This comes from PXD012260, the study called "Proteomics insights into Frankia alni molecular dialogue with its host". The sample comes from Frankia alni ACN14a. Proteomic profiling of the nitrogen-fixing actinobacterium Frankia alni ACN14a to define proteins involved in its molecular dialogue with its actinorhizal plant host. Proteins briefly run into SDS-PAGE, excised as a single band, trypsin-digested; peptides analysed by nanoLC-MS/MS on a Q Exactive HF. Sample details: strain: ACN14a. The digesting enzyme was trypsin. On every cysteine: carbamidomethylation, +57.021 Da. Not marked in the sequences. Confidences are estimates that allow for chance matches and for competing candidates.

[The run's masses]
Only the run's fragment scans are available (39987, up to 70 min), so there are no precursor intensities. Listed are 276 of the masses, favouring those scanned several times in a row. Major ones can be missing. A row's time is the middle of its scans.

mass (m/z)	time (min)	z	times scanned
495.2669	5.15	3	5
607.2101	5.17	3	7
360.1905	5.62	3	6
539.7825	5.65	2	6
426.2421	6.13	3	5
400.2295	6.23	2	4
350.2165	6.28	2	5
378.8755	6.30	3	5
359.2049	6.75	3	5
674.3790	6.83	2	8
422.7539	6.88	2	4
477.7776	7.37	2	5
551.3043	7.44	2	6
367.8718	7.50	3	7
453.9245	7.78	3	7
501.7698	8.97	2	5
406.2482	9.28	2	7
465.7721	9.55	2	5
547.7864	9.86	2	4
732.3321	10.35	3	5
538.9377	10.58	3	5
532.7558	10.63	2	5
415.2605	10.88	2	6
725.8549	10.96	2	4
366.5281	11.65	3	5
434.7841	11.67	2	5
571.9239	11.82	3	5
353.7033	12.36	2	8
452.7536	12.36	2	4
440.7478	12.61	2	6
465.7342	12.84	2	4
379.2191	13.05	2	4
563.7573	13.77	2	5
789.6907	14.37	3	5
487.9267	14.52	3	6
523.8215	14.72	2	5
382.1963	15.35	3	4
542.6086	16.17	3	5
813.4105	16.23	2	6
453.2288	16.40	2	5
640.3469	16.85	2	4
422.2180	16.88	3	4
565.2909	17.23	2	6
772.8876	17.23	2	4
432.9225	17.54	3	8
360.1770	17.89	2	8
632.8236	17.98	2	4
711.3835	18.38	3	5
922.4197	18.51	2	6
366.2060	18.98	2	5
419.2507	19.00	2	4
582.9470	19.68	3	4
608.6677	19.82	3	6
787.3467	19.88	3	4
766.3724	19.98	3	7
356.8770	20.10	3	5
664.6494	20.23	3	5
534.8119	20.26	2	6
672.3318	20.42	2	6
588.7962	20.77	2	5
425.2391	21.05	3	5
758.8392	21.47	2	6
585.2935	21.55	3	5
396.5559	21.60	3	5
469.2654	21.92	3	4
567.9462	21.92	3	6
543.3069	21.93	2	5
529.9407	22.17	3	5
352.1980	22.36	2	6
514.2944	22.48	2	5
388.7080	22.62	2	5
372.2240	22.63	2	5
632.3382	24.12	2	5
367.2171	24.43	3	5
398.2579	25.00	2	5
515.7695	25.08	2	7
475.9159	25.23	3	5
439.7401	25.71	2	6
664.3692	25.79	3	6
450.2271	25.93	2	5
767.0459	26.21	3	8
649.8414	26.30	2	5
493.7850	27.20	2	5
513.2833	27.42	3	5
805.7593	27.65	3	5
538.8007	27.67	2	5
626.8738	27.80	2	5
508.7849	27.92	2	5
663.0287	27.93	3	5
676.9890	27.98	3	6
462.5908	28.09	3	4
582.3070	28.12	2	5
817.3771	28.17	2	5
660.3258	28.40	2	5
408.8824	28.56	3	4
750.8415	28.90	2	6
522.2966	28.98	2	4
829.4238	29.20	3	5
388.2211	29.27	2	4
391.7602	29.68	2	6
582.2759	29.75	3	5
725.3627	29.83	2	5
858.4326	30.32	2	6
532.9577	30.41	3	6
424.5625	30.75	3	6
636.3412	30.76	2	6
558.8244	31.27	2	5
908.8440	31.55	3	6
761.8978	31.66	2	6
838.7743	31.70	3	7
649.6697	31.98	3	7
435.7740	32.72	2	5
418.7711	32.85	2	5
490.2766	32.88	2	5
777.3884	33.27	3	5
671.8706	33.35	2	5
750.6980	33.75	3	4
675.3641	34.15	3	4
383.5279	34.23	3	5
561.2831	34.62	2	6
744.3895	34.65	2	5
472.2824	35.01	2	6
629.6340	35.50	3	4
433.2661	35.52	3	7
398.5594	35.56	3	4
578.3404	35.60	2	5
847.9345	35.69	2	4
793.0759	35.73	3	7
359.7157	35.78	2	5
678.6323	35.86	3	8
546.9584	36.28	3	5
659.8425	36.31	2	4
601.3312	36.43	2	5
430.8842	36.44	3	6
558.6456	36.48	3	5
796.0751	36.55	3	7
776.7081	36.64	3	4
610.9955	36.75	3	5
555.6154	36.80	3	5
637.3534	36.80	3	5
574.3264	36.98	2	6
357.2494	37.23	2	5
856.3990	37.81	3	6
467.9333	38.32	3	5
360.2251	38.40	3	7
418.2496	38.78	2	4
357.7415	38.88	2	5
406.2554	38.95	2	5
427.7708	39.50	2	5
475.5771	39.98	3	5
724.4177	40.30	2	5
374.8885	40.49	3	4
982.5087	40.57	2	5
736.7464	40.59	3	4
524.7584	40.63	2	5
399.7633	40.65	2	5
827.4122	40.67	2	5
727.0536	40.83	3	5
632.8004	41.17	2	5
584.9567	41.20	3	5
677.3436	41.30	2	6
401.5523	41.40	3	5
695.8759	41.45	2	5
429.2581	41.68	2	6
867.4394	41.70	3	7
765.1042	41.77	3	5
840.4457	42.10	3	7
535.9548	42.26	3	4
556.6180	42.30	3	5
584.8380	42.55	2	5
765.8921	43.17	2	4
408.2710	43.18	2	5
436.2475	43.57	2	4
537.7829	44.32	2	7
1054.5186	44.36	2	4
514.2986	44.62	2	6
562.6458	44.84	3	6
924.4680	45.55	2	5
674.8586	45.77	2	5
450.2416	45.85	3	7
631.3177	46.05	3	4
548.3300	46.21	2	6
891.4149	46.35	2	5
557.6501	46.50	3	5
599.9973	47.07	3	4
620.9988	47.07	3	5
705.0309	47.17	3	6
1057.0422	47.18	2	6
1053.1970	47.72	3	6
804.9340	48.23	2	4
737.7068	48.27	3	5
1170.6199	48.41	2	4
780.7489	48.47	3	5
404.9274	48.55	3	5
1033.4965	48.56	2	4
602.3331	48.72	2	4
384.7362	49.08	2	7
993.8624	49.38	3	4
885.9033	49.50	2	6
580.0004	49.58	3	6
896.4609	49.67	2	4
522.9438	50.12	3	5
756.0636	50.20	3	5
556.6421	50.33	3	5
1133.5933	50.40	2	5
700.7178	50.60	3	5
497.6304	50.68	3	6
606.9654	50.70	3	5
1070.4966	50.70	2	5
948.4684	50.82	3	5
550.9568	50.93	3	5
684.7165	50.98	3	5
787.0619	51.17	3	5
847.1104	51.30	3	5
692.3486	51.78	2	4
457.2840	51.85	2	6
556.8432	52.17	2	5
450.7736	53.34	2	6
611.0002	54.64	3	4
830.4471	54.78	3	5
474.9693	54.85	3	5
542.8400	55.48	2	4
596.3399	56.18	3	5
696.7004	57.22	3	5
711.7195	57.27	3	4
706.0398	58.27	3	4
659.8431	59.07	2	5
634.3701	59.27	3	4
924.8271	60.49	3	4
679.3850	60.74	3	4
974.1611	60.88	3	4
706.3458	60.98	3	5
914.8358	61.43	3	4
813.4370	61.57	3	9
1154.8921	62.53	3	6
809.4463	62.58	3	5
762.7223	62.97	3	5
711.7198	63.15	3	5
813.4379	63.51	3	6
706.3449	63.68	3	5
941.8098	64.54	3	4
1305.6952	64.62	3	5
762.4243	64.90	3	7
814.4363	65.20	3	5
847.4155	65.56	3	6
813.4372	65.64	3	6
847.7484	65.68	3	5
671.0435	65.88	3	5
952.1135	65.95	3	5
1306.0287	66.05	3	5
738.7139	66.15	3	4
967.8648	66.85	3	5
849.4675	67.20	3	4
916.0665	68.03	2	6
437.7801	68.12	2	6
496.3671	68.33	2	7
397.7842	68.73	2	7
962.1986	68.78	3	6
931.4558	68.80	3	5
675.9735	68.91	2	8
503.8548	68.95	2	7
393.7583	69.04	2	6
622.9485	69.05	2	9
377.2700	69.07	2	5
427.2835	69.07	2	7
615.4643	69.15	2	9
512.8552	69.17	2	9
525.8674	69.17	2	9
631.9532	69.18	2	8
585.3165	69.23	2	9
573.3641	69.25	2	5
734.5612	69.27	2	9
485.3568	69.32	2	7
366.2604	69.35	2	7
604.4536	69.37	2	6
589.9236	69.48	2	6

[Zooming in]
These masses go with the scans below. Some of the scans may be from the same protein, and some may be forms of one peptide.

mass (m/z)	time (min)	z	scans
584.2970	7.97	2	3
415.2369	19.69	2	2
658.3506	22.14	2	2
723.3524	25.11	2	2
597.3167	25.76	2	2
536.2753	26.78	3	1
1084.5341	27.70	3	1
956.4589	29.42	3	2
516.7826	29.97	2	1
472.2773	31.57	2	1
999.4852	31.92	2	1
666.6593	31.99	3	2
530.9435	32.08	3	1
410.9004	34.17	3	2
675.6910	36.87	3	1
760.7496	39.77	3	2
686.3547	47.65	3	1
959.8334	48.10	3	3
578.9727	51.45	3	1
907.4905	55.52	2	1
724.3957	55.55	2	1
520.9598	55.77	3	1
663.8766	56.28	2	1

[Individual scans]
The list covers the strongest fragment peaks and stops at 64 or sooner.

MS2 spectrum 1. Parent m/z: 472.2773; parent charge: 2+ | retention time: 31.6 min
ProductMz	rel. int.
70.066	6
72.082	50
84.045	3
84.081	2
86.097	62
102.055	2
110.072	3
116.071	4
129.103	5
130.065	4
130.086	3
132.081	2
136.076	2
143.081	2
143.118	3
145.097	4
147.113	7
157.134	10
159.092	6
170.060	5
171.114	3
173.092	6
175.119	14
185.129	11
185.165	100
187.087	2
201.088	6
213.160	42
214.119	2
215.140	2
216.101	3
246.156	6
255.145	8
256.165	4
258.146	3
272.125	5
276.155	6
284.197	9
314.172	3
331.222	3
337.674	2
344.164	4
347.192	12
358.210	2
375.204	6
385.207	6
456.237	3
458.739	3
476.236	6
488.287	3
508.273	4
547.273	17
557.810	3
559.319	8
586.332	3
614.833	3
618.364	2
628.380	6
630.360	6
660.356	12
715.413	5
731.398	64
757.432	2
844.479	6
Best candidate: VLALAEAEK
Posterior probability: 99%
Source protein: Membrane protein (Partial) putative signaling pathway G-protein coupled receptor protein (FRAAL0521, Q0RTA5)
Peaks accounted for: 72.082 is immonium V, 84.045 is immonium E-H2O, 84.081 is immonium K-NH3, 86.097 is immonium L/I, 102.055 is immonium E, 129.103 is y(1)-H2O, 130.086 is y(1)-NH3, 147.113 is y(1), 157.134 is internal LA-CO, 173.092 is internal AE-CO, 185.129 is internal LA, 185.165 is a(2), 201.088 is internal AE, 213.160 is b(2), 256.165 is internal ALA, 258.146 is y(2)-H2O, 272.125 is internal AEA, 276.155 is y(2), 284.197 is b(3), 314.172 is internal LAE, 347.192 is y(3), 385.207 is internal ALAE, 476.236 is y(4), 547.273 is y(5), 660.356 is y(6), 731.398 is y(7), 844.479 is y(8)

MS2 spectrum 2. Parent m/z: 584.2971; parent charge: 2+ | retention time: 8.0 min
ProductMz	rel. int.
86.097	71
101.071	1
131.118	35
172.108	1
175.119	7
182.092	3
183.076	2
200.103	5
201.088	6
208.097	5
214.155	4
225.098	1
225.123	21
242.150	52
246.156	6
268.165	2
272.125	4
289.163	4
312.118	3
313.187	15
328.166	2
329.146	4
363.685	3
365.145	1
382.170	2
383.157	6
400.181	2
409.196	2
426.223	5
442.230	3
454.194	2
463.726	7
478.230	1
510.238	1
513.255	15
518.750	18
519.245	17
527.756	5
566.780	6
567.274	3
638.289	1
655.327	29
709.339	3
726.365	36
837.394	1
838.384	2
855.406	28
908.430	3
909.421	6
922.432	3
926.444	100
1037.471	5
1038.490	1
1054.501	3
Best candidate: IQAEAAASHNR
Posterior probability: 99%
Source protein: Membrane protein (Partial) putative signaling pathway G-protein coupled receptor protein (FRAAL0521, Q0RTA5)
Peaks accounted for: 86.097 is immonium L/I, 101.071 is immonium Q, 172.108 is internal QA-CO, 175.119 is y(1), 183.076 is internal AE-H2O, 200.103 is internal QA, 201.088 is internal AE, 214.155 is a(2), 225.098 is internal SH, 225.123 is b(2)-NH3, 242.150 is b(2), 272.125 is internal AEA, 289.163 is y(2), 313.187 is b(3), 328.166 is y(6)++, 329.146 is internal QAE, 363.685 is y(7)++, 400.181 is internal QAEA, 409.196 is y(3)-NH3, 426.223 is y(3), 442.230 is b(4), 463.726 is y(9)++, 513.255 is y(4), 518.750 is y(10)-H2O++, 519.245 is y(10)-NH3++, 527.756 is y(10)++, 567.274 is b(6)-NH3, 655.327 is y(6), 709.339 is y(7)-NH3, 726.365 is y(7), 837.394 is y(8)-H2O, 838.384 is y(8)-NH3, 855.406 is y(8), 908.430 is y(9)-H2O, 909.421 is y(9)-NH3, 926.444 is y(9), 1037.471 is y(10)-NH3, 1054.501 is y(10)

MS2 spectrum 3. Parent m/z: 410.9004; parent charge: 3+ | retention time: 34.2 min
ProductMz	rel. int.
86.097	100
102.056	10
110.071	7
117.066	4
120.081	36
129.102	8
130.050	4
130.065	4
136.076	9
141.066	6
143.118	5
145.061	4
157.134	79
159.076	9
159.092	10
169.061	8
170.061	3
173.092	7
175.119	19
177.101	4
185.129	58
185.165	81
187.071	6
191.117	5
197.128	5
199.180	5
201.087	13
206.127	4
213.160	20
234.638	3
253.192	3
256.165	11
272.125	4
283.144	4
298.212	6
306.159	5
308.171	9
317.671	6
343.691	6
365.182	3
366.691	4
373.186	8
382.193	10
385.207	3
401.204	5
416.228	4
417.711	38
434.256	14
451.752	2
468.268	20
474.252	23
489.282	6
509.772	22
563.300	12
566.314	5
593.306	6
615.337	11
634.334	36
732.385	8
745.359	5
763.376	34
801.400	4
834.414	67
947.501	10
Against scan 1, the neutral mass is about 287.14 Da heavier. The peaks in common include that scan's b(2). Shifted by that mass: that scan's y(1) to 434.256 (y(3) here), y(2) to 563.300 (y(4) here), y(3) to 634.334 (y(5) here), y(4) to 763.376 (y(6) here), y(5) to 834.414 (y(7) here).
Best candidate: VLALAEAEKMR
Posterior probability: 99%
Source protein: Membrane protein (Partial) putative signaling pathway G-protein coupled receptor protein (FRAAL0521, Q0RTA5)
Peaks accounted for: 86.097 is immonium L/I, 102.056 is immonium E, 157.134 is internal LA-CO, 173.092 is internal AE-CO, 175.119 is y(1), 185.129 is internal LA, 185.165 is a(2), 201.087 is internal AE, 213.160 is b(2), 256.165 is internal ALA, 272.125 is internal AEA, 298.212 is internal LAL, 306.159 is y(2), 317.671 is y(5)++, 373.186 is y(6)-H2O++, 382.193 is y(6)++, 385.207 is internal ALAE, 417.711 is y(7)++, 434.256 is y(3), 474.252 is y(8)++, 509.772 is y(9)++, 563.300 is y(4), 566.314 is y(10)++, 634.334 is y(5), 763.376 is y(6), 834.414 is y(7), 947.501 is y(8)

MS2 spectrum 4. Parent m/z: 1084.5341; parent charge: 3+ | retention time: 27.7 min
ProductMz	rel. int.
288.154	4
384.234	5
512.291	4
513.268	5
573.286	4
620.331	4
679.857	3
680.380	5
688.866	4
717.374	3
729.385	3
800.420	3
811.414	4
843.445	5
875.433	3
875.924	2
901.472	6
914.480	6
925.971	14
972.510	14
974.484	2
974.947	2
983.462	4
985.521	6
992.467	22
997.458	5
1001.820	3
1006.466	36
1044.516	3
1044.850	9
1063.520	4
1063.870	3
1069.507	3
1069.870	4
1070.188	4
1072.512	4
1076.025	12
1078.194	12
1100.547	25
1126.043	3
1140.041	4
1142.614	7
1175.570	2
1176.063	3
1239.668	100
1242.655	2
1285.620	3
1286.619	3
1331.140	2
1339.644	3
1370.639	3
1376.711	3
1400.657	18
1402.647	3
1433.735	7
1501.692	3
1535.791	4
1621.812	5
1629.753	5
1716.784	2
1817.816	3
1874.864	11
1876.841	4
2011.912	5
Best candidate: AGVRQPAYAADGQDTGASTGHPGIATARPVQET isolated at M+1
Posterior probability: 99%
Source protein: Membrane protein (Partial) putative signaling pathway G-protein coupled receptor protein (FRAAL0521, Q0RTA5)
Peaks accounted for: 384.234 is b(4), 512.291 is b(5), 573.286 is y(5), 620.331 is y(12)++, 679.857 is y(13)-H2O++, 680.380 is b(7), 688.866 is y(13)++, 717.374 is y(14)++, 729.385 is y(6), 800.420 is y(7), 811.414 is y(16)++, 843.445 is b(8), 875.433 is y(18)++, 901.472 is y(8), 914.480 is b(9), 925.971 is y(19)++, 972.510 is y(9), 974.484 is y(20)-H2O++, 985.521 is b(10), 997.458 is b(21)-H2O++, 1006.466 is b(21)++, 1076.025 is y(22)++, 1078.194 is prec-H2O+++, 1100.547 is b(11), 1140.041 is b(24)++, 1142.614 is y(11), 1175.570 is b(25)++, 1176.063 is b(25)++ M+1, 1239.668 is y(12), 1285.620 is b(13), 1286.619 is b(13) M+1, 1331.140 is b(28)-NH3++, 1339.644 is b(28)++, 1376.711 is y(13), 1400.657 is b(14), 1433.735 is y(14), 1501.692 is b(15), 1621.812 is y(16), 1629.753 is b(17), 1716.784 is b(18), 1817.816 is b(19), 1874.864 is b(20), 2011.912 is b(21)

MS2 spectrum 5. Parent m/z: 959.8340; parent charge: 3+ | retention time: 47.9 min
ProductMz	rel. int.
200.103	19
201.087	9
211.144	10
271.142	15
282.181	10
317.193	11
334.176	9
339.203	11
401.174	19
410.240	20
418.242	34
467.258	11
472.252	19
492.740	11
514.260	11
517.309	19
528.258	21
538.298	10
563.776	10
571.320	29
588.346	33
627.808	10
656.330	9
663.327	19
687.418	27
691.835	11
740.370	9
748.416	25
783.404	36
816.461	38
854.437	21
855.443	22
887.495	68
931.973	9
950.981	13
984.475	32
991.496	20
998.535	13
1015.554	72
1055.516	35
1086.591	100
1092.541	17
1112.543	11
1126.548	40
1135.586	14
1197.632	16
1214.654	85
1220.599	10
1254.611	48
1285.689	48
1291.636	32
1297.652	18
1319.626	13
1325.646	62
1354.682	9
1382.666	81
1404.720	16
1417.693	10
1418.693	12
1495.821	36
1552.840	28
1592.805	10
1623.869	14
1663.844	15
Best candidate: AEIDRAQAEAAQAGPLAQAQAEVAVTAAR
Posterior probability: 99%
Source protein: Membrane protein (Partial) putative signaling pathway G-protein coupled receptor protein (FRAAL0521, Q0RTA5)
Peaks accounted for: 200.103 is internal AQ, 201.087 is b(2), 211.144 is internal PL, 271.142 is internal AQA, 282.181 is internal PLA, 317.193 is y(3), 339.203 is internal AGPL, 410.240 is internal PLAQ, 418.242 is y(4), 492.740 is b(9)++, 514.260 is internal EIDR, 517.309 is y(5), 528.258 is b(10)++, 563.776 is b(11)++, 571.320 is y(6)-NH3, 588.346 is y(6), 627.808 is b(12)++, 656.330 is b(6), 663.327 is b(13)++, 687.418 is y(7), 691.835 is b(14)++, 740.370 is b(15)++, 748.416 is y(15)++, 816.461 is y(8), 855.443 is b(8), 887.495 is y(9), 931.973 is b(19)++, 984.475 is b(9), 998.535 is y(10)-NH3, 1015.554 is y(10), 1055.516 is b(10), 1086.591 is y(11), 1126.548 is b(11), 1197.632 is y(12)-NH3, 1214.654 is y(12), 1254.611 is b(12), 1285.689 is y(13), 1297.652 is a(13), 1325.646 is b(13), 1382.666 is b(14), 1495.821 is y(15), 1552.840 is y(16), 1592.805 is b(16), 1623.869 is y(17), 1663.844 is b(17)

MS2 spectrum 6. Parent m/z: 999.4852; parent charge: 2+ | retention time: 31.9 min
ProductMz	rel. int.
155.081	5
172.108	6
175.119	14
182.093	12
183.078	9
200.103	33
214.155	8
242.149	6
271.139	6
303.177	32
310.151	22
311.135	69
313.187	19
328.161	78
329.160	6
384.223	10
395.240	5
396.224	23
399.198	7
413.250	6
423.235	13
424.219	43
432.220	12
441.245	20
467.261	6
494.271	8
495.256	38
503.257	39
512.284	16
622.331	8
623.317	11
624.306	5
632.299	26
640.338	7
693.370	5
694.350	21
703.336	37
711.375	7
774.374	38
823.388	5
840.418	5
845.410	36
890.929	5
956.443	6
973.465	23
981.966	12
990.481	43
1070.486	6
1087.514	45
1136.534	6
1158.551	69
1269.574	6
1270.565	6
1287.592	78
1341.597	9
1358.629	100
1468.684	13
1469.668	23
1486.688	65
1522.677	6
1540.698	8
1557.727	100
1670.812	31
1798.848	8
Best candidate: QAQIAQAEANQAAAEAEQR
Posterior probability: 99%
Source protein: Membrane protein (Partial) putative signaling pathway G-protein coupled receptor protein (FRAAL0521, Q0RTA5)
Peaks accounted for: 172.108 is a(2), 175.119 is y(1), 182.093 is b(2)-H2O, 183.078 is b(2)-NH3, 200.103 is b(2), 214.155 is internal QI-CO, 242.149 is internal QI, 271.139 is internal AQA, 303.177 is y(2), 310.151 is b(3)-H2O, 311.135 is b(3)-NH3, 313.187 is internal AQI, 328.161 is b(3), 384.223 is internal AQIA, 413.250 is a(4), 423.235 is b(4)-H2O, 424.219 is b(4)-NH3, 432.220 is y(3), 441.245 is b(4), 494.271 is b(5)-H2O, 495.256 is b(5)-NH3, 503.257 is y(4), 512.284 is b(5), 622.331 is b(6)-H2O, 623.317 is b(6)-NH3, 632.299 is y(5), 640.338 is b(6), 693.370 is b(7)-H2O, 694.350 is b(7)-NH3, 703.336 is y(6), 711.375 is b(7), 774.374 is y(7), 823.388 is b(8)-NH3, 840.418 is b(8), 845.410 is y(8), 890.929 is y(17)-H2O++, 956.443 is y(9)-NH3, 973.465 is y(9), 990.481 is prec-H2O++, 1070.486 is y(10)-NH3, 1087.514 is y(10), 1136.534 is b(11)-NH3, 1158.551 is y(11), 1269.574 is y(12)-H2O, 1270.565 is y(12)-NH3, 1287.592 is y(12), 1341.597 is y(13)-NH3, 1358.629 is y(13), 1468.684 is y(14)-H2O, 1469.668 is y(14)-NH3, 1486.688 is y(14), 1540.698 is y(15)-NH3, 1557.727 is y(15), 1670.812 is y(16)

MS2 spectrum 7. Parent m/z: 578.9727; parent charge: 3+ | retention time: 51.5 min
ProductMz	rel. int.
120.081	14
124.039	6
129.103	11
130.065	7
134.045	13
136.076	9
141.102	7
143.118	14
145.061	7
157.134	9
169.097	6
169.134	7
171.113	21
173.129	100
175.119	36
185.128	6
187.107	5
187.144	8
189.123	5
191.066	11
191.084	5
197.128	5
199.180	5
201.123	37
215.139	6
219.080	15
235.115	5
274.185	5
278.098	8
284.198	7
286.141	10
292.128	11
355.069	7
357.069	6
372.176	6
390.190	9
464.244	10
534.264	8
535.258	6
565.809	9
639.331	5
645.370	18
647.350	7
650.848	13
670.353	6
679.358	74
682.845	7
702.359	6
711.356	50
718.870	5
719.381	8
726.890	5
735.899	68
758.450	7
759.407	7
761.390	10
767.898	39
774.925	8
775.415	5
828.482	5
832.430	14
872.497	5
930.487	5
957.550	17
Best candidate: SIIGSM[Oxidation]TVEEIIRDR
Posterior probability: 99%
Source protein: Membrane protein (Partial) putative signaling pathway G-protein coupled receptor protein (FRAAL0521, Q0RTA5)
Peaks accounted for: 173.129 is a(2), 175.119 is y(1), 201.123 is b(2), 284.198 is internal IIG, 372.176 is internal EEI, 565.809 is y(9)++, 639.331 is y(10)++, 650.848 is y(11)-CH4SO++, 679.358 is y(12)-CH4SO++, 682.845 is y(11)++, 711.356 is y(12)++, 735.899 is y(13)-CH4SO++, 767.898 is y(13)++

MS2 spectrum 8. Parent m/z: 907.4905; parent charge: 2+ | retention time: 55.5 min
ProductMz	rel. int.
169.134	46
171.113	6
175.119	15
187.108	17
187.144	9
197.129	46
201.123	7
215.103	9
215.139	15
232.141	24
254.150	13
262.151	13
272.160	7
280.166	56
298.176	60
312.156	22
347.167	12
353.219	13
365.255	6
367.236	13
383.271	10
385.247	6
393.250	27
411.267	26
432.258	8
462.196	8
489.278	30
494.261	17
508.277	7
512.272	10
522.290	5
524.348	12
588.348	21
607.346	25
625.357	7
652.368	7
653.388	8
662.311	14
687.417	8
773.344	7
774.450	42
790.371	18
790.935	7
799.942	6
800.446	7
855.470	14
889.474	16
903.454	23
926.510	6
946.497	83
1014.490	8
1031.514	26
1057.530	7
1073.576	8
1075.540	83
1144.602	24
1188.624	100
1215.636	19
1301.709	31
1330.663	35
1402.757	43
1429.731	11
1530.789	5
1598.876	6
Best candidate: IGLTVDALQIQSIDDGR
Posterior probability: 99%
Source protein: Membrane protein (Partial) putative signaling pathway G-protein coupled receptor protein (FRAAL0521, Q0RTA5)
Peaks accounted for: 171.113 is b(2), 175.119 is y(1), 232.141 is y(2), 254.150 is internal GLT-H2O, 272.160 is internal GLT, 347.167 is y(3), 367.236 is b(4)-H2O, 385.247 is b(4), 462.196 is y(4), 652.368 is b(7)-H2O, 662.311 is y(6), 773.344 is y(7)-NH3, 790.371 is y(7), 903.454 is y(8), 1014.490 is y(9)-NH3, 1031.514 is y(9), 1144.602 is y(10), 1215.636 is y(11), 1330.663 is y(12), 1429.731 is y(13), 1530.789 is y(14)
Further peaks fit a co-eluting peptide: DVPVTIIEGDSVVGGISR, 2+, precursor 906.99. Ions: 215.103 is b(2), 262.151 is y(2), 312.156 is b(3), 432.258 is y(4), 489.278 is y(5), 512.272 is b(5), 588.348 is y(6), 625.357 is b(6), 687.417 is y(7), 774.450 is y(8), 889.474 is y(9), 946.497 is y(10), 1075.540 is y(11), 1188.624 is y(12), 1301.709 is y(13), 1402.757 is y(14), 1598.876 is y(16)

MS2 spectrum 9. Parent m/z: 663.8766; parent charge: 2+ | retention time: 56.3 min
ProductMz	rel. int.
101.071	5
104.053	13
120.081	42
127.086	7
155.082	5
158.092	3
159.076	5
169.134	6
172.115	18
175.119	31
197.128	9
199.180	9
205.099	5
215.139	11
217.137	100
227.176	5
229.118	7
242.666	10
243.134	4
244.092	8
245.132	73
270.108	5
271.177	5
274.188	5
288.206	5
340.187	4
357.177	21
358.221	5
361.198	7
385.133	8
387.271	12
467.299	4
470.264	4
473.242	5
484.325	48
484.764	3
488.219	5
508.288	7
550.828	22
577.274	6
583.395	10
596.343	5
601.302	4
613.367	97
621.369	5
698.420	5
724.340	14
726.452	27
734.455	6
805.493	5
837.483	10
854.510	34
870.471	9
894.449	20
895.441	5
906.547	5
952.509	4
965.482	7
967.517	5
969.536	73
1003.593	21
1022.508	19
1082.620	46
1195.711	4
Best candidate: MLIDQLPEIVR
Posterior probability: 95%
Source protein: Membrane protein (Partial) putative signaling pathway G-protein coupled receptor protein (FRAAL0521, Q0RTA5)
Peaks accounted for: 101.071 is immonium Q, 104.053 is immonium M, 158.092 is y(1)-NH3, 175.119 is y(1), 199.180 is internal LI-CO, 215.139 is internal EI-CO, 217.137 is a(2), 227.176 is internal LI, 229.118 is internal ID, 243.134 is internal EI, 244.092 is internal DQ, 245.132 is b(2), 274.188 is y(2), 340.187 is internal LPE, 357.177 is internal IDQ, 387.271 is y(3), 470.264 is internal LIDQ, 473.242 is b(4), 596.343 is y(5)-NH3, 601.302 is b(5), 613.367 is y(5), 726.452 is y(6), 837.483 is y(7)-NH3, 854.510 is y(7), 952.509 is y(8)-NH3, 969.536 is y(8), 1082.620 is y(9), 1195.711 is y(10)
Further peaks fit a co-eluting peptide: TGFGAGLFSEWR, 2+, precursor 664.33. Ions: 159.076 is b(2), 361.198 is y(2), 577.274 is y(4), 724.340 is y(5), 894.449 is y(7), 965.482 is y(8), 1022.508 is y(9)

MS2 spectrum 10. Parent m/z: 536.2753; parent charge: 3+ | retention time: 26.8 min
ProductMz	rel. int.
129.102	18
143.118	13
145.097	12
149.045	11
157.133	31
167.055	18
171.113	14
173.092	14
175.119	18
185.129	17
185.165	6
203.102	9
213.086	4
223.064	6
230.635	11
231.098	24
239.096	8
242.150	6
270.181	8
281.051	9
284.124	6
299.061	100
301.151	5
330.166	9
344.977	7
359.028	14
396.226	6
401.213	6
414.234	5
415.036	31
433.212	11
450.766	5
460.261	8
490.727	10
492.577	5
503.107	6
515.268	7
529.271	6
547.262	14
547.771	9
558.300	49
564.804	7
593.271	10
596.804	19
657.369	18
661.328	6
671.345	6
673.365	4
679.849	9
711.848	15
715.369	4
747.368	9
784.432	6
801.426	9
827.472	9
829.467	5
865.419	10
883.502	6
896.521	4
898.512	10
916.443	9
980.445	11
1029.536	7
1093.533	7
Best candidate: LATEVLDGSKAEM[Oxidation]AR
Posterior probability: 99%
Source protein: Membrane protein (Partial) putative signaling pathway G-protein coupled receptor protein (FRAAL0521, Q0RTA5)
Peaks accounted for: 157.133 is a(2), 175.119 is y(1), 185.129 is b(2), 330.166 is internal TEV, 401.213 is y(8)-CH4SO++, 433.212 is y(8)++, 490.727 is y(9)++, 529.271 is y(5)-CH4SO, 564.804 is y(11)-CH4SO++, 593.271 is y(5), 596.804 is y(11)++, 657.369 is y(6)-CH4SO, 661.328 is y(12)++, 679.849 is y(13)-CH4SO++, 711.848 is y(13)++, 715.369 is y(14)-CH4SO++, 747.368 is y(14)++, 801.426 is y(8)-CH4SO, 865.419 is y(8), 916.443 is y(9)-CH4SO, 980.445 is y(9), 1029.536 is y(10)-CH4SO, 1093.533 is y(10)

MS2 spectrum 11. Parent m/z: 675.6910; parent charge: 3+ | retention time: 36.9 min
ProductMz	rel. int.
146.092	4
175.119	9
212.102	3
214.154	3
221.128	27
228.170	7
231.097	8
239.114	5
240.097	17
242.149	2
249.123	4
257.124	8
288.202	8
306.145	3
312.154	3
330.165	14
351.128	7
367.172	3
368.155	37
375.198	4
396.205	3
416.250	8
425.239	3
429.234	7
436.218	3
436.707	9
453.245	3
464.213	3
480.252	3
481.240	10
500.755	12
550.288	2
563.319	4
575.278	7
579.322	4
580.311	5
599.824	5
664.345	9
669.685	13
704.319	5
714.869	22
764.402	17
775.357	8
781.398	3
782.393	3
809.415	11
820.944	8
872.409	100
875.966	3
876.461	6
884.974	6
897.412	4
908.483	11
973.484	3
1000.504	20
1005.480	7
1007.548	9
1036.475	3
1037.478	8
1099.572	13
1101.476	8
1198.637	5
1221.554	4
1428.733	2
Best candidate: QQQLVTEVVKPAEAEAER
Posterior probability: 99%
Source protein: Membrane protein (Partial) putative signaling pathway G-protein coupled receptor protein (FRAAL0521, Q0RTA5)
Peaks accounted for: 175.119 is y(1), 214.154 is internal QL-CO, 228.170 is internal VK, 231.097 is internal TE, 239.114 is b(2)-H2O, 240.097 is b(2)-NH3, 242.149 is internal QL, 257.124 is b(2), 312.154 is internal VTE-H2O, 330.165 is internal VTE, 367.172 is b(3)-H2O, 368.155 is b(3)-NH3, 375.198 is y(3), 429.234 is internal VTEV, 436.707 is y(8)++, 480.252 is b(4)-H2O, 481.240 is b(4)-NH3, 500.755 is y(9)++, 550.288 is y(10)++, 575.278 is y(5), 579.322 is b(5)-H2O, 580.311 is b(5)-NH3, 599.824 is y(11)++, 664.345 is y(12)++, 669.685 is prec-H2O+++, 704.319 is y(6), 714.869 is y(13)++, 764.402 is y(14)++, 775.357 is y(7), 809.415 is b(7)-H2O, 820.944 is y(15)++, 872.409 is y(8), 875.966 is y(16)-H2O++, 876.461 is y(16)-NH3++, 884.974 is y(16)++, 908.483 is b(8)-H2O, 1000.504 is y(9), 1007.548 is b(9)-H2O, 1099.572 is y(10), 1198.637 is y(11), 1428.733 is y(13)

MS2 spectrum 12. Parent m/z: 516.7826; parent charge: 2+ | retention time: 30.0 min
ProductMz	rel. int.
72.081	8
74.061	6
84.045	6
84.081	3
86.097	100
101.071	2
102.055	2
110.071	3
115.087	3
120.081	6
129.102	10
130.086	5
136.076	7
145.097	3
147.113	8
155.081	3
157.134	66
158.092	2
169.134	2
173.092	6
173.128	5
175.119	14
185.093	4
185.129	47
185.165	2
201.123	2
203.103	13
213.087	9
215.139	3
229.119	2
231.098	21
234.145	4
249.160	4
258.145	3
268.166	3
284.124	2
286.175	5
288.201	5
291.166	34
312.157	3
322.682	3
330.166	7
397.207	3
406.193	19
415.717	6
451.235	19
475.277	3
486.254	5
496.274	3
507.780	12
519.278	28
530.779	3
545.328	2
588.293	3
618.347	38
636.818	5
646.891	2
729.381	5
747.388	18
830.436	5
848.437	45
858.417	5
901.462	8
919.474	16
Compared with scan 10, this peptide measures about 574.25 Da lighter. Shared peaks include that scan's b(2). Moved by the same mass: that scan's y(8) to 291.166 (y(3) here), y(9) to 406.193 (y(4) here), y(10) to 519.278 (y(5) here).
Best candidate: LATEVLDGSK
Posterior probability: 99%
Source protein: Membrane protein (Partial) putative signaling pathway G-protein coupled receptor protein (FRAAL0521, Q0RTA5)
Peaks accounted for: 72.081 is immonium V, 74.061 is immonium T, 84.045 is immonium E-H2O, 84.081 is immonium K-NH3, 86.097 is immonium L/I, 102.055 is immonium E, 129.102 is y(1)-H2O, 130.086 is y(1)-NH3, 145.097 is internal AT-CO, 147.113 is y(1), 155.081 is internal AT-H2O, 157.134 is a(2), 173.092 is internal AT, 185.129 is b(2), 201.123 is internal EV-CO, 203.103 is internal TE-CO, 213.087 is internal TE-H2O, 229.119 is internal EV, 231.098 is internal TE, 234.145 is y(2), 268.166 is b(3)-H2O, 286.175 is b(3), 291.166 is y(3), 312.157 is internal TEV-H2O, 330.166 is internal TEV, 397.207 is b(4)-H2O, 406.193 is y(4), 415.717 is y(8)-H2O++, 451.235 is y(9)-H2O++, 496.274 is b(5)-H2O, 507.780 is prec-H2O++, 519.278 is y(5), 618.347 is y(6), 729.381 is y(7)-H2O, 747.388 is y(7), 848.437 is y(8), 901.462 is y(9)-H2O, 919.474 is y(9)

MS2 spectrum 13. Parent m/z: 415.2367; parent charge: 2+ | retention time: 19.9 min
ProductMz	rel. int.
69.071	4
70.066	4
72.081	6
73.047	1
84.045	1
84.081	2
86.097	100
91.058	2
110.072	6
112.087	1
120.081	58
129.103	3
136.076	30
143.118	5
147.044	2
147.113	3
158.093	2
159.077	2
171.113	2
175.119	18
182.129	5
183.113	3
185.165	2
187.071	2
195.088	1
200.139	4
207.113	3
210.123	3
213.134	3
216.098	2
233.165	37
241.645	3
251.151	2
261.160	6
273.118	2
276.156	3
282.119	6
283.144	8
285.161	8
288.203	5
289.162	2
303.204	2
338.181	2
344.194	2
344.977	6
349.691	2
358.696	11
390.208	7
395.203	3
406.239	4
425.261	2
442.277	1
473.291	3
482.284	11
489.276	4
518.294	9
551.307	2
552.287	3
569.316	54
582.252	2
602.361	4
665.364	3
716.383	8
Best candidate: IFSGHLR
Posterior probability: 99%
Source protein: Membrane protein (Partial) putative signaling pathway G-protein coupled receptor protein (FRAAL0521, Q0RTA5)
Peaks accounted for: 86.097 is immonium L/I, 110.072 is immonium H, 112.087 is immonium R-NH3, 120.081 is immonium F, 158.093 is y(1)-NH3, 175.119 is y(1), 195.088 is internal GH, 233.165 is a(2), 241.645 is y(4)++, 251.151 is internal HL, 261.160 is b(2), 276.156 is y(5)-H2O++, 282.119 is internal SGH, 285.161 is y(5)++, 288.203 is y(2), 349.691 is y(6)-H2O++, 358.696 is y(6)++, 395.203 is internal SGHL, 425.261 is y(3), 482.284 is y(4), 551.307 is y(5)-H2O, 552.287 is y(5)-NH3, 569.316 is y(5), 716.383 is y(6)

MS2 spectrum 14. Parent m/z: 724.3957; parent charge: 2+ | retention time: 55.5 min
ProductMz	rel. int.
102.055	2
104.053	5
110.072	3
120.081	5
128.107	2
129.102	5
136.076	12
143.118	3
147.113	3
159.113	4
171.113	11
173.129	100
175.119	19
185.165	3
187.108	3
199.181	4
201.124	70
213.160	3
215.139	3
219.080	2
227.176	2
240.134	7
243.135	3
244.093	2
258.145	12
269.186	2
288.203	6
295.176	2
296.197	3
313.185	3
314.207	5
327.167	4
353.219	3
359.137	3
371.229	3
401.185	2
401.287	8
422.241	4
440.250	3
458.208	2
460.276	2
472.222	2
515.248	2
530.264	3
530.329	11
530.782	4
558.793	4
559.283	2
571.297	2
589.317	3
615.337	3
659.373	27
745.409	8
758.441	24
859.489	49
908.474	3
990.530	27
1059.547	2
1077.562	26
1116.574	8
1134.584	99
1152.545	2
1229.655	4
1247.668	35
Best candidate: SIIGSMTVEEIIR
Posterior probability: 99%
Source protein: Membrane protein (Partial) putative signaling pathway G-protein coupled receptor protein (FRAAL0521, Q0RTA5)
Peaks accounted for: 102.055 is immonium E, 104.053 is immonium M, 143.118 is internal IG-CO, 171.113 is internal IG, 173.129 is a(2), 175.119 is y(1), 199.181 is internal II-CO, 201.124 is b(2), 215.139 is internal EI-CO, 219.080 is internal SM, 227.176 is internal II, 240.134 is internal IGS-H2O, 243.135 is internal EI, 258.145 is internal IGS, 288.203 is y(2), 296.197 is b(3)-H2O, 314.207 is b(3), 353.219 is b(4)-H2O, 371.229 is b(4), 401.287 is y(3), 440.250 is b(5)-H2O, 530.329 is y(4), 558.793 is y(10)-H2O++, 559.283 is y(10)-NH3++, 615.337 is y(11)-H2O++, 659.373 is y(5), 758.441 is y(6), 859.489 is y(7), 990.530 is y(8), 1059.547 is y(9)-H2O, 1077.562 is y(9), 1116.574 is y(10)-H2O, 1134.584 is y(10), 1229.655 is y(11)-H2O, 1247.668 is y(11)
Further peaks fit a co-eluting peptide: SVDNVMNEMDEYGVEEALK, 3+, precursor 724.66. Ions: 147.113 is y(1), 187.108 is b(2), 460.276 is y(4), 515.248 is b(5), 589.317 is y(5), 745.409 is y(7), 908.474 is y(8), 1152.545 is y(10)

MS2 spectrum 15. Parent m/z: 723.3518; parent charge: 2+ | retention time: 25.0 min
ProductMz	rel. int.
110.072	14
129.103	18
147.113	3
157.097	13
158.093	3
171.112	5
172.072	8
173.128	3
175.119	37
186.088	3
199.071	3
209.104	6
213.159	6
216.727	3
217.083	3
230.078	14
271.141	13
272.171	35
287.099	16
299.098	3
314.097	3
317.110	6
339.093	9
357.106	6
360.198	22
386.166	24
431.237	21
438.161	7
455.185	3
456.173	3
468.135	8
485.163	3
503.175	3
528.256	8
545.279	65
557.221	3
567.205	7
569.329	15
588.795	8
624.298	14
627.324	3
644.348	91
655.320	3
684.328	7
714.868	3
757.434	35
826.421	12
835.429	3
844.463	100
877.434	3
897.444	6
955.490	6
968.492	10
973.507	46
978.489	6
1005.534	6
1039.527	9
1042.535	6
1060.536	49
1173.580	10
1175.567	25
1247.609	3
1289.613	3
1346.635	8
Best candidate: VGNDSESIVNAGQR
Posterior probability: 99%
Source protein: Membrane protein (Partial) putative signaling pathway G-protein coupled receptor protein (FRAAL0521, Q0RTA5)
Peaks accounted for: 129.103 is a(2), 157.097 is b(2), 158.093 is y(1)-NH3, 172.072 is internal GN, 175.119 is y(1), 186.088 is internal NA, 199.071 is internal SE-H2O, 213.159 is internal IV, 217.083 is internal SE, 230.078 is internal ND, 271.141 is b(3), 287.099 is internal GND, 299.098 is internal NDS-H2O, 317.110 is internal NDS, 360.198 is y(3), 386.166 is b(4), 431.237 is y(4), 455.185 is b(5)-H2O, 456.173 is b(5)-NH3, 528.256 is y(5)-NH3, 545.279 is y(5), 627.324 is y(6)-NH3, 644.348 is y(6), 757.434 is y(7), 844.463 is y(8), 955.490 is y(9)-H2O, 973.507 is y(9), 1042.535 is y(10)-H2O, 1060.536 is y(10), 1175.567 is y(11), 1289.613 is y(12), 1346.635 is y(13)

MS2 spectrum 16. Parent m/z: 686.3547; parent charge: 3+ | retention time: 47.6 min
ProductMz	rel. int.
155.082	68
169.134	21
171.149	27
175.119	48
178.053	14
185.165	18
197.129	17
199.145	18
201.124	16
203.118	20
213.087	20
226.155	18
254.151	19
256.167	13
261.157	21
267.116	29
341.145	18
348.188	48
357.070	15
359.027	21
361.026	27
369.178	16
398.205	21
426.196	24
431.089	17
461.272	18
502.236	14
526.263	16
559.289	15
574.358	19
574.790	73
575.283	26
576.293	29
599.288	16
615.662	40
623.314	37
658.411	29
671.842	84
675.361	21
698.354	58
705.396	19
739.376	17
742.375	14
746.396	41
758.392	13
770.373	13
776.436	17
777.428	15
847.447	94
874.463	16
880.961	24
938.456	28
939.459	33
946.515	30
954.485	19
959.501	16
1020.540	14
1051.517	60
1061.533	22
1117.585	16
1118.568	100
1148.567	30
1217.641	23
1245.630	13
Best candidate: M[Oxidation]FGYRVPAPDQAMLISGGK isolated at M+3
Posterior probability: 45%
Other contenders: M[Oxidation]FGYRVPAPDQ[Deamidated]AMLISGGK isolated at M+2 (confidence 40%)
Source protein: Membrane protein (Partial) putative signaling pathway G-protein coupled receptor protein (FRAAL0521, Q0RTA5)
Peaks accounted for, assuming the first: 261.157 is y(3), 267.116 is a(2), 348.188 is y(4), 461.272 is y(5), 574.358 is y(6), 705.396 is y(7), 742.375 is a(6), 770.373 is b(6), 776.436 is y(8), 874.463 is b(8)-CH4SO, 938.456 is b(8), 939.459 is b(8) M+1

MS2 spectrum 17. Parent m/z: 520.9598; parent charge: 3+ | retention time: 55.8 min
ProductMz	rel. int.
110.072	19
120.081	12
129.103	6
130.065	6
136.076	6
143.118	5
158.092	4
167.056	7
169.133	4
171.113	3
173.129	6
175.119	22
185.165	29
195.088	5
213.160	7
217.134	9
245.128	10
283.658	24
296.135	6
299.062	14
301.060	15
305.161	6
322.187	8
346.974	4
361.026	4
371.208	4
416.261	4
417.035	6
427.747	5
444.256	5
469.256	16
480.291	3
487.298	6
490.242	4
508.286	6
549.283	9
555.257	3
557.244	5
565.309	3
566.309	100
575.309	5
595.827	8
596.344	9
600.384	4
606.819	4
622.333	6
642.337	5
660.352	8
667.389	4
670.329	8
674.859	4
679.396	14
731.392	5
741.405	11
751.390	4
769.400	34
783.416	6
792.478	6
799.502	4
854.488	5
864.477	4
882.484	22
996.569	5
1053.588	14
Best candidate: VITGHGGFILPFFR
Posterior probability: 99%
Source protein: Membrane protein (Partial) putative signaling pathway G-protein coupled receptor protein (FRAAL0521, Q0RTA5)
Peaks accounted for: 110.072 is immonium H, 120.081 is immonium F, 158.092 is y(1)-NH3, 175.119 is y(1), 185.165 is a(2), 195.088 is internal GH, 213.160 is b(2), 217.134 is internal PF-CO, 245.128 is internal PF, 283.658 is y(4)++, 296.135 is internal TGH, 305.161 is y(2)-NH3, 322.187 is y(2), 469.256 is y(3), 480.291 is a(5), 508.286 is b(5), 549.283 is y(4)-NH3, 565.309 is b(6), 566.309 is y(4), 595.827 is y(10)++, 622.333 is b(7), 674.859 is y(12)++, 679.396 is y(5), 741.405 is a(8), 751.390 is b(8)-H2O, 769.400 is b(8), 792.478 is y(6), 854.488 is a(9), 864.477 is b(9)-H2O, 882.484 is b(9), 996.569 is y(8), 1053.588 is y(9)

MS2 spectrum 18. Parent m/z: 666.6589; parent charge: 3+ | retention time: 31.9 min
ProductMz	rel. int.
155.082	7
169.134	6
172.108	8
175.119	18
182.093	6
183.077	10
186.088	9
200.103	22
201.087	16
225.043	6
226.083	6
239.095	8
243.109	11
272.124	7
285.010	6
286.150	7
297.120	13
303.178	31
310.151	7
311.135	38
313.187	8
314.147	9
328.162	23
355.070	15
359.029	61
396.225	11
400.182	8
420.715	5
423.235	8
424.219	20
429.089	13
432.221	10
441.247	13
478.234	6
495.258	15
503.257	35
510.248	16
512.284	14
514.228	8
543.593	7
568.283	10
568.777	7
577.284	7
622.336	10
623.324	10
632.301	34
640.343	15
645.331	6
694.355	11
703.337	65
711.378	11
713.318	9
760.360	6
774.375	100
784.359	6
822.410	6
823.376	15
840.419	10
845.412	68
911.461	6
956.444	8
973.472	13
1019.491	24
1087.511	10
The same neutral mass as scan 6, in a different charge state and at about the same time. The peaks in common include that scan's y(3), y(4), y(5), y(6), y(7), y(8), y(9) and y(10).
Best candidate: QAQIAQAEANQAAAEAEQR
Posterior probability: 99%
Source protein: Membrane protein (Partial) putative signaling pathway G-protein coupled receptor protein (FRAAL0521, Q0RTA5)
Peaks accounted for: 172.108 is a(2), 175.119 is y(1), 182.093 is b(2)-H2O, 183.077 is b(2)-NH3, 186.088 is internal AN, 200.103 is b(2), 201.087 is internal AE, 243.109 is internal NQ, 272.124 is internal AEA, 286.150 is y(2)-NH3, 303.178 is y(2), 310.151 is b(3)-H2O, 311.135 is b(3)-NH3, 313.187 is internal AQI, 314.147 is internal ANQ, 328.162 is b(3), 400.182 is internal AQAE, 423.235 is b(4)-H2O, 424.219 is b(4)-NH3, 432.221 is y(3), 441.247 is b(4), 478.234 is y(9)-H2O++, 495.258 is b(5)-NH3, 503.257 is y(4), 512.284 is b(5), 622.336 is b(6)-H2O, 632.301 is y(5), 640.343 is b(6), 694.355 is b(7)-NH3, 703.337 is y(6), 711.378 is b(7), 774.375 is y(7), 822.410 is b(8)-H2O, 840.419 is b(8), 845.412 is y(8), 911.461 is b(9), 956.444 is y(9)-NH3, 973.472 is y(9), 1087.511 is y(10)

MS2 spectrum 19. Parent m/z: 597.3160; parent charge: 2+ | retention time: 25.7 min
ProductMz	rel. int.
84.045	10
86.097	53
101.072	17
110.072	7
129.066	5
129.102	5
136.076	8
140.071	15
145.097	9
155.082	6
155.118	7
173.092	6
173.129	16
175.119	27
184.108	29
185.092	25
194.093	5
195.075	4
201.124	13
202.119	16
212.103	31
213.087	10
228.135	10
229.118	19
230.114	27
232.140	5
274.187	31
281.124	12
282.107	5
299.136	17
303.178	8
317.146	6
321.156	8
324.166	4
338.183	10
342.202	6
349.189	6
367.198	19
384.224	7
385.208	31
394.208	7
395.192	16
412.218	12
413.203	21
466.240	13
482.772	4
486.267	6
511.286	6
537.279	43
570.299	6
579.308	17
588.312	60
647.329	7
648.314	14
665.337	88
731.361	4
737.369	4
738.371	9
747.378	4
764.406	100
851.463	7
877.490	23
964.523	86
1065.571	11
Best candidate: QTSIVQAQYR
Posterior probability: 99%
Source protein: Membrane protein (Partial) putative signaling pathway G-protein coupled receptor protein (FRAAL0521, Q0RTA5)
Peaks accounted for: 84.045 is immonium Q-NH3, 86.097 is immonium L/I, 101.072 is a(1), 136.076 is immonium Y, 173.129 is internal SI-CO, 175.119 is y(1), 201.124 is internal SI, 202.119 is a(2), 212.103 is b(2)-H2O, 213.087 is b(2)-NH3, 228.135 is internal VQ, 230.114 is b(2), 299.136 is b(3)-H2O, 317.146 is b(3), 321.156 is y(2)-NH3, 338.183 is y(2), 412.218 is b(4)-H2O, 413.203 is b(4)-NH3, 466.240 is y(3), 511.286 is b(5)-H2O, 537.279 is y(4), 588.312 is prec-H2O++, 648.314 is y(5)-NH3, 665.337 is y(5), 747.378 is y(6)-NH3, 764.406 is y(6), 877.490 is y(7), 964.523 is y(8), 1065.571 is y(9)

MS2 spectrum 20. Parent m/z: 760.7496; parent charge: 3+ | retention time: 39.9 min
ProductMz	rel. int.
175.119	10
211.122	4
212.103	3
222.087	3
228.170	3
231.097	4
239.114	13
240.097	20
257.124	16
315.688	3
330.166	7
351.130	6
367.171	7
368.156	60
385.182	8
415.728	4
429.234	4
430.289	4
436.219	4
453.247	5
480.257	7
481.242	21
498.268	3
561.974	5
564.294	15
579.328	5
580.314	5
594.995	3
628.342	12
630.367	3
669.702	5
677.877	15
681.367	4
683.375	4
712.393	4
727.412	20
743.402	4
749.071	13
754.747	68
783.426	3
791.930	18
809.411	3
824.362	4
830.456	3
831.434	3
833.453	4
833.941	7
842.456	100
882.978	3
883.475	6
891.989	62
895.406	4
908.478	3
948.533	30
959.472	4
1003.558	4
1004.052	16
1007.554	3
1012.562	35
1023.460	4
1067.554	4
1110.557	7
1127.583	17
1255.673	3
Against scan 11, this peptide measures about 255.18 Da heavier. Recurring here: that scan's b(2) and y(1). Shifted by that mass, divided by the ion's charge: that scan's y(3) to 630.367 (y(5) here), y(5) to 830.456 (y(7) here), y(8) to 1127.583 (y(10) here), y(8)++ to 564.294 (y(10)++ here), y(9) to 1255.673 (y(11) here).
Best candidate: QQQLVTEVVKPAEAEAERVR
Posterior probability: 99%
Source protein: Membrane protein (Partial) putative signaling pathway G-protein coupled receptor protein (FRAAL0521, Q0RTA5)
Peaks accounted for: 175.119 is y(1), 228.170 is internal VK, 231.097 is internal TE, 239.114 is b(2)-H2O, 240.097 is b(2)-NH3, 257.124 is b(2), 315.688 is y(5)++, 330.166 is internal VTE, 367.171 is b(3)-H2O, 368.156 is b(3)-NH3, 385.182 is b(3), 415.728 is y(7)++, 429.234 is internal VTEV, 430.289 is y(3), 481.242 is b(4)-NH3, 498.268 is b(4), 564.294 is y(10)++, 579.328 is b(5)-H2O, 580.314 is b(5)-NH3, 628.342 is y(11)++, 630.367 is y(5), 677.877 is y(12)++, 727.412 is y(13)++, 754.747 is prec-H2O+++, 783.426 is y(14)-NH3++, 791.930 is y(14)++, 809.411 is b(7)-H2O, 830.456 is y(7), 833.453 is y(15)-H2O++, 833.941 is y(15)-NH3++, 842.456 is y(15)++, 882.978 is y(16)-H2O++, 883.475 is y(16)-NH3++, 891.989 is y(16)++, 908.478 is b(8)-H2O, 948.533 is y(17)++, 1003.558 is y(18)-H2O++, 1004.052 is y(18)-NH3++, 1007.554 is b(9)-H2O, 1012.562 is y(18)++, 1110.557 is y(10)-NH3, 1127.583 is y(10), 1255.673 is y(11)

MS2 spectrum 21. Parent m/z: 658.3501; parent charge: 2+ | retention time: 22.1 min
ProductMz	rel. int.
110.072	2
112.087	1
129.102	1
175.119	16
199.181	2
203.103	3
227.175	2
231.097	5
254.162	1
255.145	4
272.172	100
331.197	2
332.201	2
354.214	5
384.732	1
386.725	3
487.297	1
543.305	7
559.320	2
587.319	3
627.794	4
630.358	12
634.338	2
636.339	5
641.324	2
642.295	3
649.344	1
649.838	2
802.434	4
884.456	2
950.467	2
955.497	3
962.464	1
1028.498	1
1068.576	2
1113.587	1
Best candidate: TELAEREAQLR
Posterior probability: 99%
Source protein: Membrane protein (Partial) putative signaling pathway G-protein coupled receptor protein (FRAAL0521, Q0RTA5)
Peaks accounted for: 112.087 is immonium R-NH3, 175.119 is y(1), 203.103 is a(2), 231.097 is b(2), 386.725 is y(6)++, 487.297 is y(4), 543.305 is y(9)++, 649.344 is prec-H2O++, 649.838 is prec-NH3++, 884.456 is y(7)-NH3, 955.497 is y(8)-NH3, 1028.498 is b(9), 1068.576 is y(9)-NH3

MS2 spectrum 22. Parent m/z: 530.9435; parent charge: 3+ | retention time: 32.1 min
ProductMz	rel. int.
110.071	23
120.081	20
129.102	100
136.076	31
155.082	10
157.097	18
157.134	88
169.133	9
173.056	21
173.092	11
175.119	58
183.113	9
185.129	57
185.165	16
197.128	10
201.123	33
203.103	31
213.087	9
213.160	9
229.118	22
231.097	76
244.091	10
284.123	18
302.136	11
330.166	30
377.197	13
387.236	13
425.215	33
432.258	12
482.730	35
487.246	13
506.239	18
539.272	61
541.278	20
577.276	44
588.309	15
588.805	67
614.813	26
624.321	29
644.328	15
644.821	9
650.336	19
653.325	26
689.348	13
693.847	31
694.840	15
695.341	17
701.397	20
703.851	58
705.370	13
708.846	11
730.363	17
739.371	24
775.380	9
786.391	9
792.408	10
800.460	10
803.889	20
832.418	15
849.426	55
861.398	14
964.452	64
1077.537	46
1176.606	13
Compared with scan 10, this peptide measures about 16.00 Da lighter. Recurring here: that scan's b(2) and y(1). Moved by the same mass, divided by the ion's charge: scan 10's y(5) to 577.276, y(8) to 849.426, y(8)++ to 425.215, y(9) to 964.452, y(9)++ to 482.730.
Best candidate: LATEVLDGSKAEMAR
Posterior probability: 99%
Source protein: Membrane protein (Partial) putative signaling pathway G-protein coupled receptor protein (FRAAL0521, Q0RTA5)
Peaks accounted for: 155.082 is internal AT-H2O, 157.134 is a(2), 173.056 is internal DG, 173.092 is internal AT, 175.119 is y(1), 185.129 is b(2), 185.165 is internal VL-CO, 201.123 is internal EV-CO, 203.103 is internal TE-CO, 213.087 is internal TE-H2O, 213.160 is internal VL, 229.118 is internal EV, 231.097 is internal TE, 284.123 is internal ATE-H2O, 302.136 is internal ATE, 330.166 is internal TEV, 377.197 is y(3), 425.215 is y(8)++, 482.730 is y(9)++, 506.239 is y(4), 539.272 is y(10)++, 577.276 is y(5), 588.805 is y(11)++, 644.328 is y(12)-H2O++, 653.325 is y(12)++, 694.840 is y(13)-H2O++, 695.341 is y(13)-NH3++, 703.851 is y(13)++, 705.370 is y(6), 730.363 is y(14)-H2O++, 739.371 is y(14)++, 775.380 is y(7)-NH3, 792.408 is y(7), 849.426 is y(8), 964.452 is y(9), 1077.537 is y(10), 1176.606 is y(11)

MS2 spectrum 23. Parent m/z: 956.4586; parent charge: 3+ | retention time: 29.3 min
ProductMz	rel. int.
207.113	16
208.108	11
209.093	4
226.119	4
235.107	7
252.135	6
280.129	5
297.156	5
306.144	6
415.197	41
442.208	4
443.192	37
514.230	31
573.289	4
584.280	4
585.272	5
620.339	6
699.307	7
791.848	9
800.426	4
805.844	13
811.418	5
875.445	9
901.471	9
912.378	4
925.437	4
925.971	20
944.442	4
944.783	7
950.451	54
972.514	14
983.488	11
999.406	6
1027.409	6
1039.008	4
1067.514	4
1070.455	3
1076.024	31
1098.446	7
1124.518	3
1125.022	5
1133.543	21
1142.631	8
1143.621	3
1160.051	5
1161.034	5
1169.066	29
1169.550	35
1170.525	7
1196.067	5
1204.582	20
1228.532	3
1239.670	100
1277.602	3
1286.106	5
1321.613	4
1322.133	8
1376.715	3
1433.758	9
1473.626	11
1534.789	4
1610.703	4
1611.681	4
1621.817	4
Best candidate: QPAYAADGQDTGASTGHPGIATARPVQET
Posterior probability: 99%
Source protein: Membrane protein (Partial) putative signaling pathway G-protein coupled receptor protein (FRAAL0521, Q0RTA5)
Peaks accounted for: 207.113 is internal AY-CO, 208.108 is b(2)-H2O, 209.093 is b(2)-NH3, 226.119 is b(2), 235.107 is internal AY, 280.129 is b(3)-NH3, 297.156 is b(3), 306.144 is internal AYA, 442.208 is b(4)-H2O, 443.192 is b(4)-NH3, 514.230 is b(5)-NH3, 573.289 is y(5), 584.280 is b(6)-H2O, 585.272 is b(6)-NH3, 620.339 is y(12)++, 699.307 is b(7)-H2O, 800.426 is y(7), 805.844 is b(17)-H2O++, 811.418 is y(16)++, 875.445 is y(18)++, 901.471 is y(8), 925.971 is y(19)++, 950.451 is prec-H2O+++, 972.514 is y(9), 983.488 is y(20)++, 999.406 is b(10)-H2O, 1039.008 is y(21)-NH3++, 1067.514 is y(22)-NH3++, 1076.024 is y(22)++, 1124.518 is y(23)-H2O++, 1125.022 is y(23)-NH3++, 1133.543 is y(23)++, 1142.631 is y(11), 1160.051 is y(24)-H2O++, 1169.066 is y(24)++, 1196.067 is y(25)-NH3++, 1204.582 is y(25)++, 1228.532 is b(13)-H2O, 1239.670 is y(12), 1277.602 is y(26)-NH3++, 1286.106 is y(26)++, 1321.613 is y(27)++, 1376.715 is y(13), 1433.758 is y(14), 1473.626 is b(16)-H2O, 1534.789 is y(15), 1610.703 is b(17)-H2O, 1611.681 is b(17)-NH3, 1621.817 is y(16)

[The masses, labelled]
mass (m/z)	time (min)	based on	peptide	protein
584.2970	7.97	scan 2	IQAEAAASHNR	Membrane protein (Partial) putative signaling pathway G-protein coupled receptor protein (Q0RTA5)
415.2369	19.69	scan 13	IFSGHLR	Membrane protein (Partial) putative signaling pathway G-protein coupled receptor protein (Q0RTA5)
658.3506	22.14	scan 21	TELAEREAQLR	Membrane protein (Partial) putative signaling pathway G-protein coupled receptor protein (Q0RTA5)
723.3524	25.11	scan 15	VGNDSESIVNAGQR	Membrane protein (Partial) putative signaling pathway G-protein coupled receptor protein (Q0RTA5)
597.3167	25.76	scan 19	QTSIVQAQYR	Membrane protein (Partial) putative signaling pathway G-protein coupled receptor protein (Q0RTA5)
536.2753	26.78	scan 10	LATEVLDGSKAEM[Oxidation]AR	Membrane protein (Partial) putative signaling pathway G-protein coupled receptor protein (Q0RTA5)
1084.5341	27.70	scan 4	AGVRQPAYAADGQDTGASTGHPGIATARPVQET isolated at M+1	Membrane protein (Partial) putative signaling pathway G-protein coupled receptor protein (Q0RTA5)
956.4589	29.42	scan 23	QPAYAADGQDTGASTGHPGIATARPVQET	Membrane protein (Partial) putative signaling pathway G-protein coupled receptor protein (Q0RTA5)
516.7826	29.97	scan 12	LATEVLDGSK	Membrane protein (Partial) putative signaling pathway G-protein coupled receptor protein (Q0RTA5)
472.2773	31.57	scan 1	VLALAEAEK	Membrane protein (Partial) putative signaling pathway G-protein coupled receptor protein (Q0RTA5)
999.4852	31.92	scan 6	QAQIAQAEANQAAAEAEQR	Membrane protein (Partial) putative signaling pathway G-protein coupled receptor protein (Q0RTA5)
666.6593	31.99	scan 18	QAQIAQAEANQAAAEAEQR	Membrane protein (Partial) putative signaling pathway G-protein coupled receptor protein (Q0RTA5)
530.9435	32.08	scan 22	LATEVLDGSKAEMAR	Membrane protein (Partial) putative signaling pathway G-protein coupled receptor protein (Q0RTA5)
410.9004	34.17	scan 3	VLALAEAEKMR	Membrane protein (Partial) putative signaling pathway G-protein coupled receptor protein (Q0RTA5)
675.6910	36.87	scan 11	QQQLVTEVVKPAEAEAER	Membrane protein (Partial) putative signaling pathway G-protein coupled receptor protein (Q0RTA5)
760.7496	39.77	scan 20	QQQLVTEVVKPAEAEAERVR	Membrane protein (Partial) putative signaling pathway G-protein coupled receptor protein (Q0RTA5)
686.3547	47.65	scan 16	M[Oxidation]FGYRVPAPDQAMLISGGK isolated at M+3 (uncertain)	Membrane protein (Partial) putative signaling pathway G-protein coupled receptor protein (Q0RTA5)
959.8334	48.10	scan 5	AEIDRAQAEAAQAGPLAQAQAEVAVTAAR	Membrane protein (Partial) putative signaling pathway G-protein coupled receptor protein (Q0RTA5)
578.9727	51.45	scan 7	SIIGSM[Oxidation]TVEEIIRDR	Membrane protein (Partial) putative signaling pathway G-protein coupled receptor protein (Q0RTA5)
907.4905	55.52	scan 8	IGLTVDALQIQSIDDGR	Membrane protein (Partial) putative signaling pathway G-protein coupled receptor protein (Q0RTA5)
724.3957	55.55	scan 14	SIIGSMTVEEIIR	Membrane protein (Partial) putative signaling pathway G-protein coupled receptor protein (Q0RTA5)
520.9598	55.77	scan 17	VITGHGGFILPFFR	Membrane protein (Partial) putative signaling pathway G-protein coupled receptor protein (Q0RTA5)
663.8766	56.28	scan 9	MLIDQLPEIVR	Membrane protein (Partial) putative signaling pathway G-protein coupled receptor protein (Q0RTA5)

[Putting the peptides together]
- Scans 1, 2, 3, 4, 5, 6, 7, 8, 9, 10, 11, 12, 13, 14, 15, 16, 17, 18, 19, 20, 21, 22 and 23: 21 peptides of Membrane protein (Partial) putative signaling pathway G-protein coupled receptor protein (FRAAL0521, Q0RTA5). These scans cover residues 1-19, 28-41, 77-90, 105-126, 129-160, 178-196, 207-298, 304-314 and 354-386 of its 386 residues.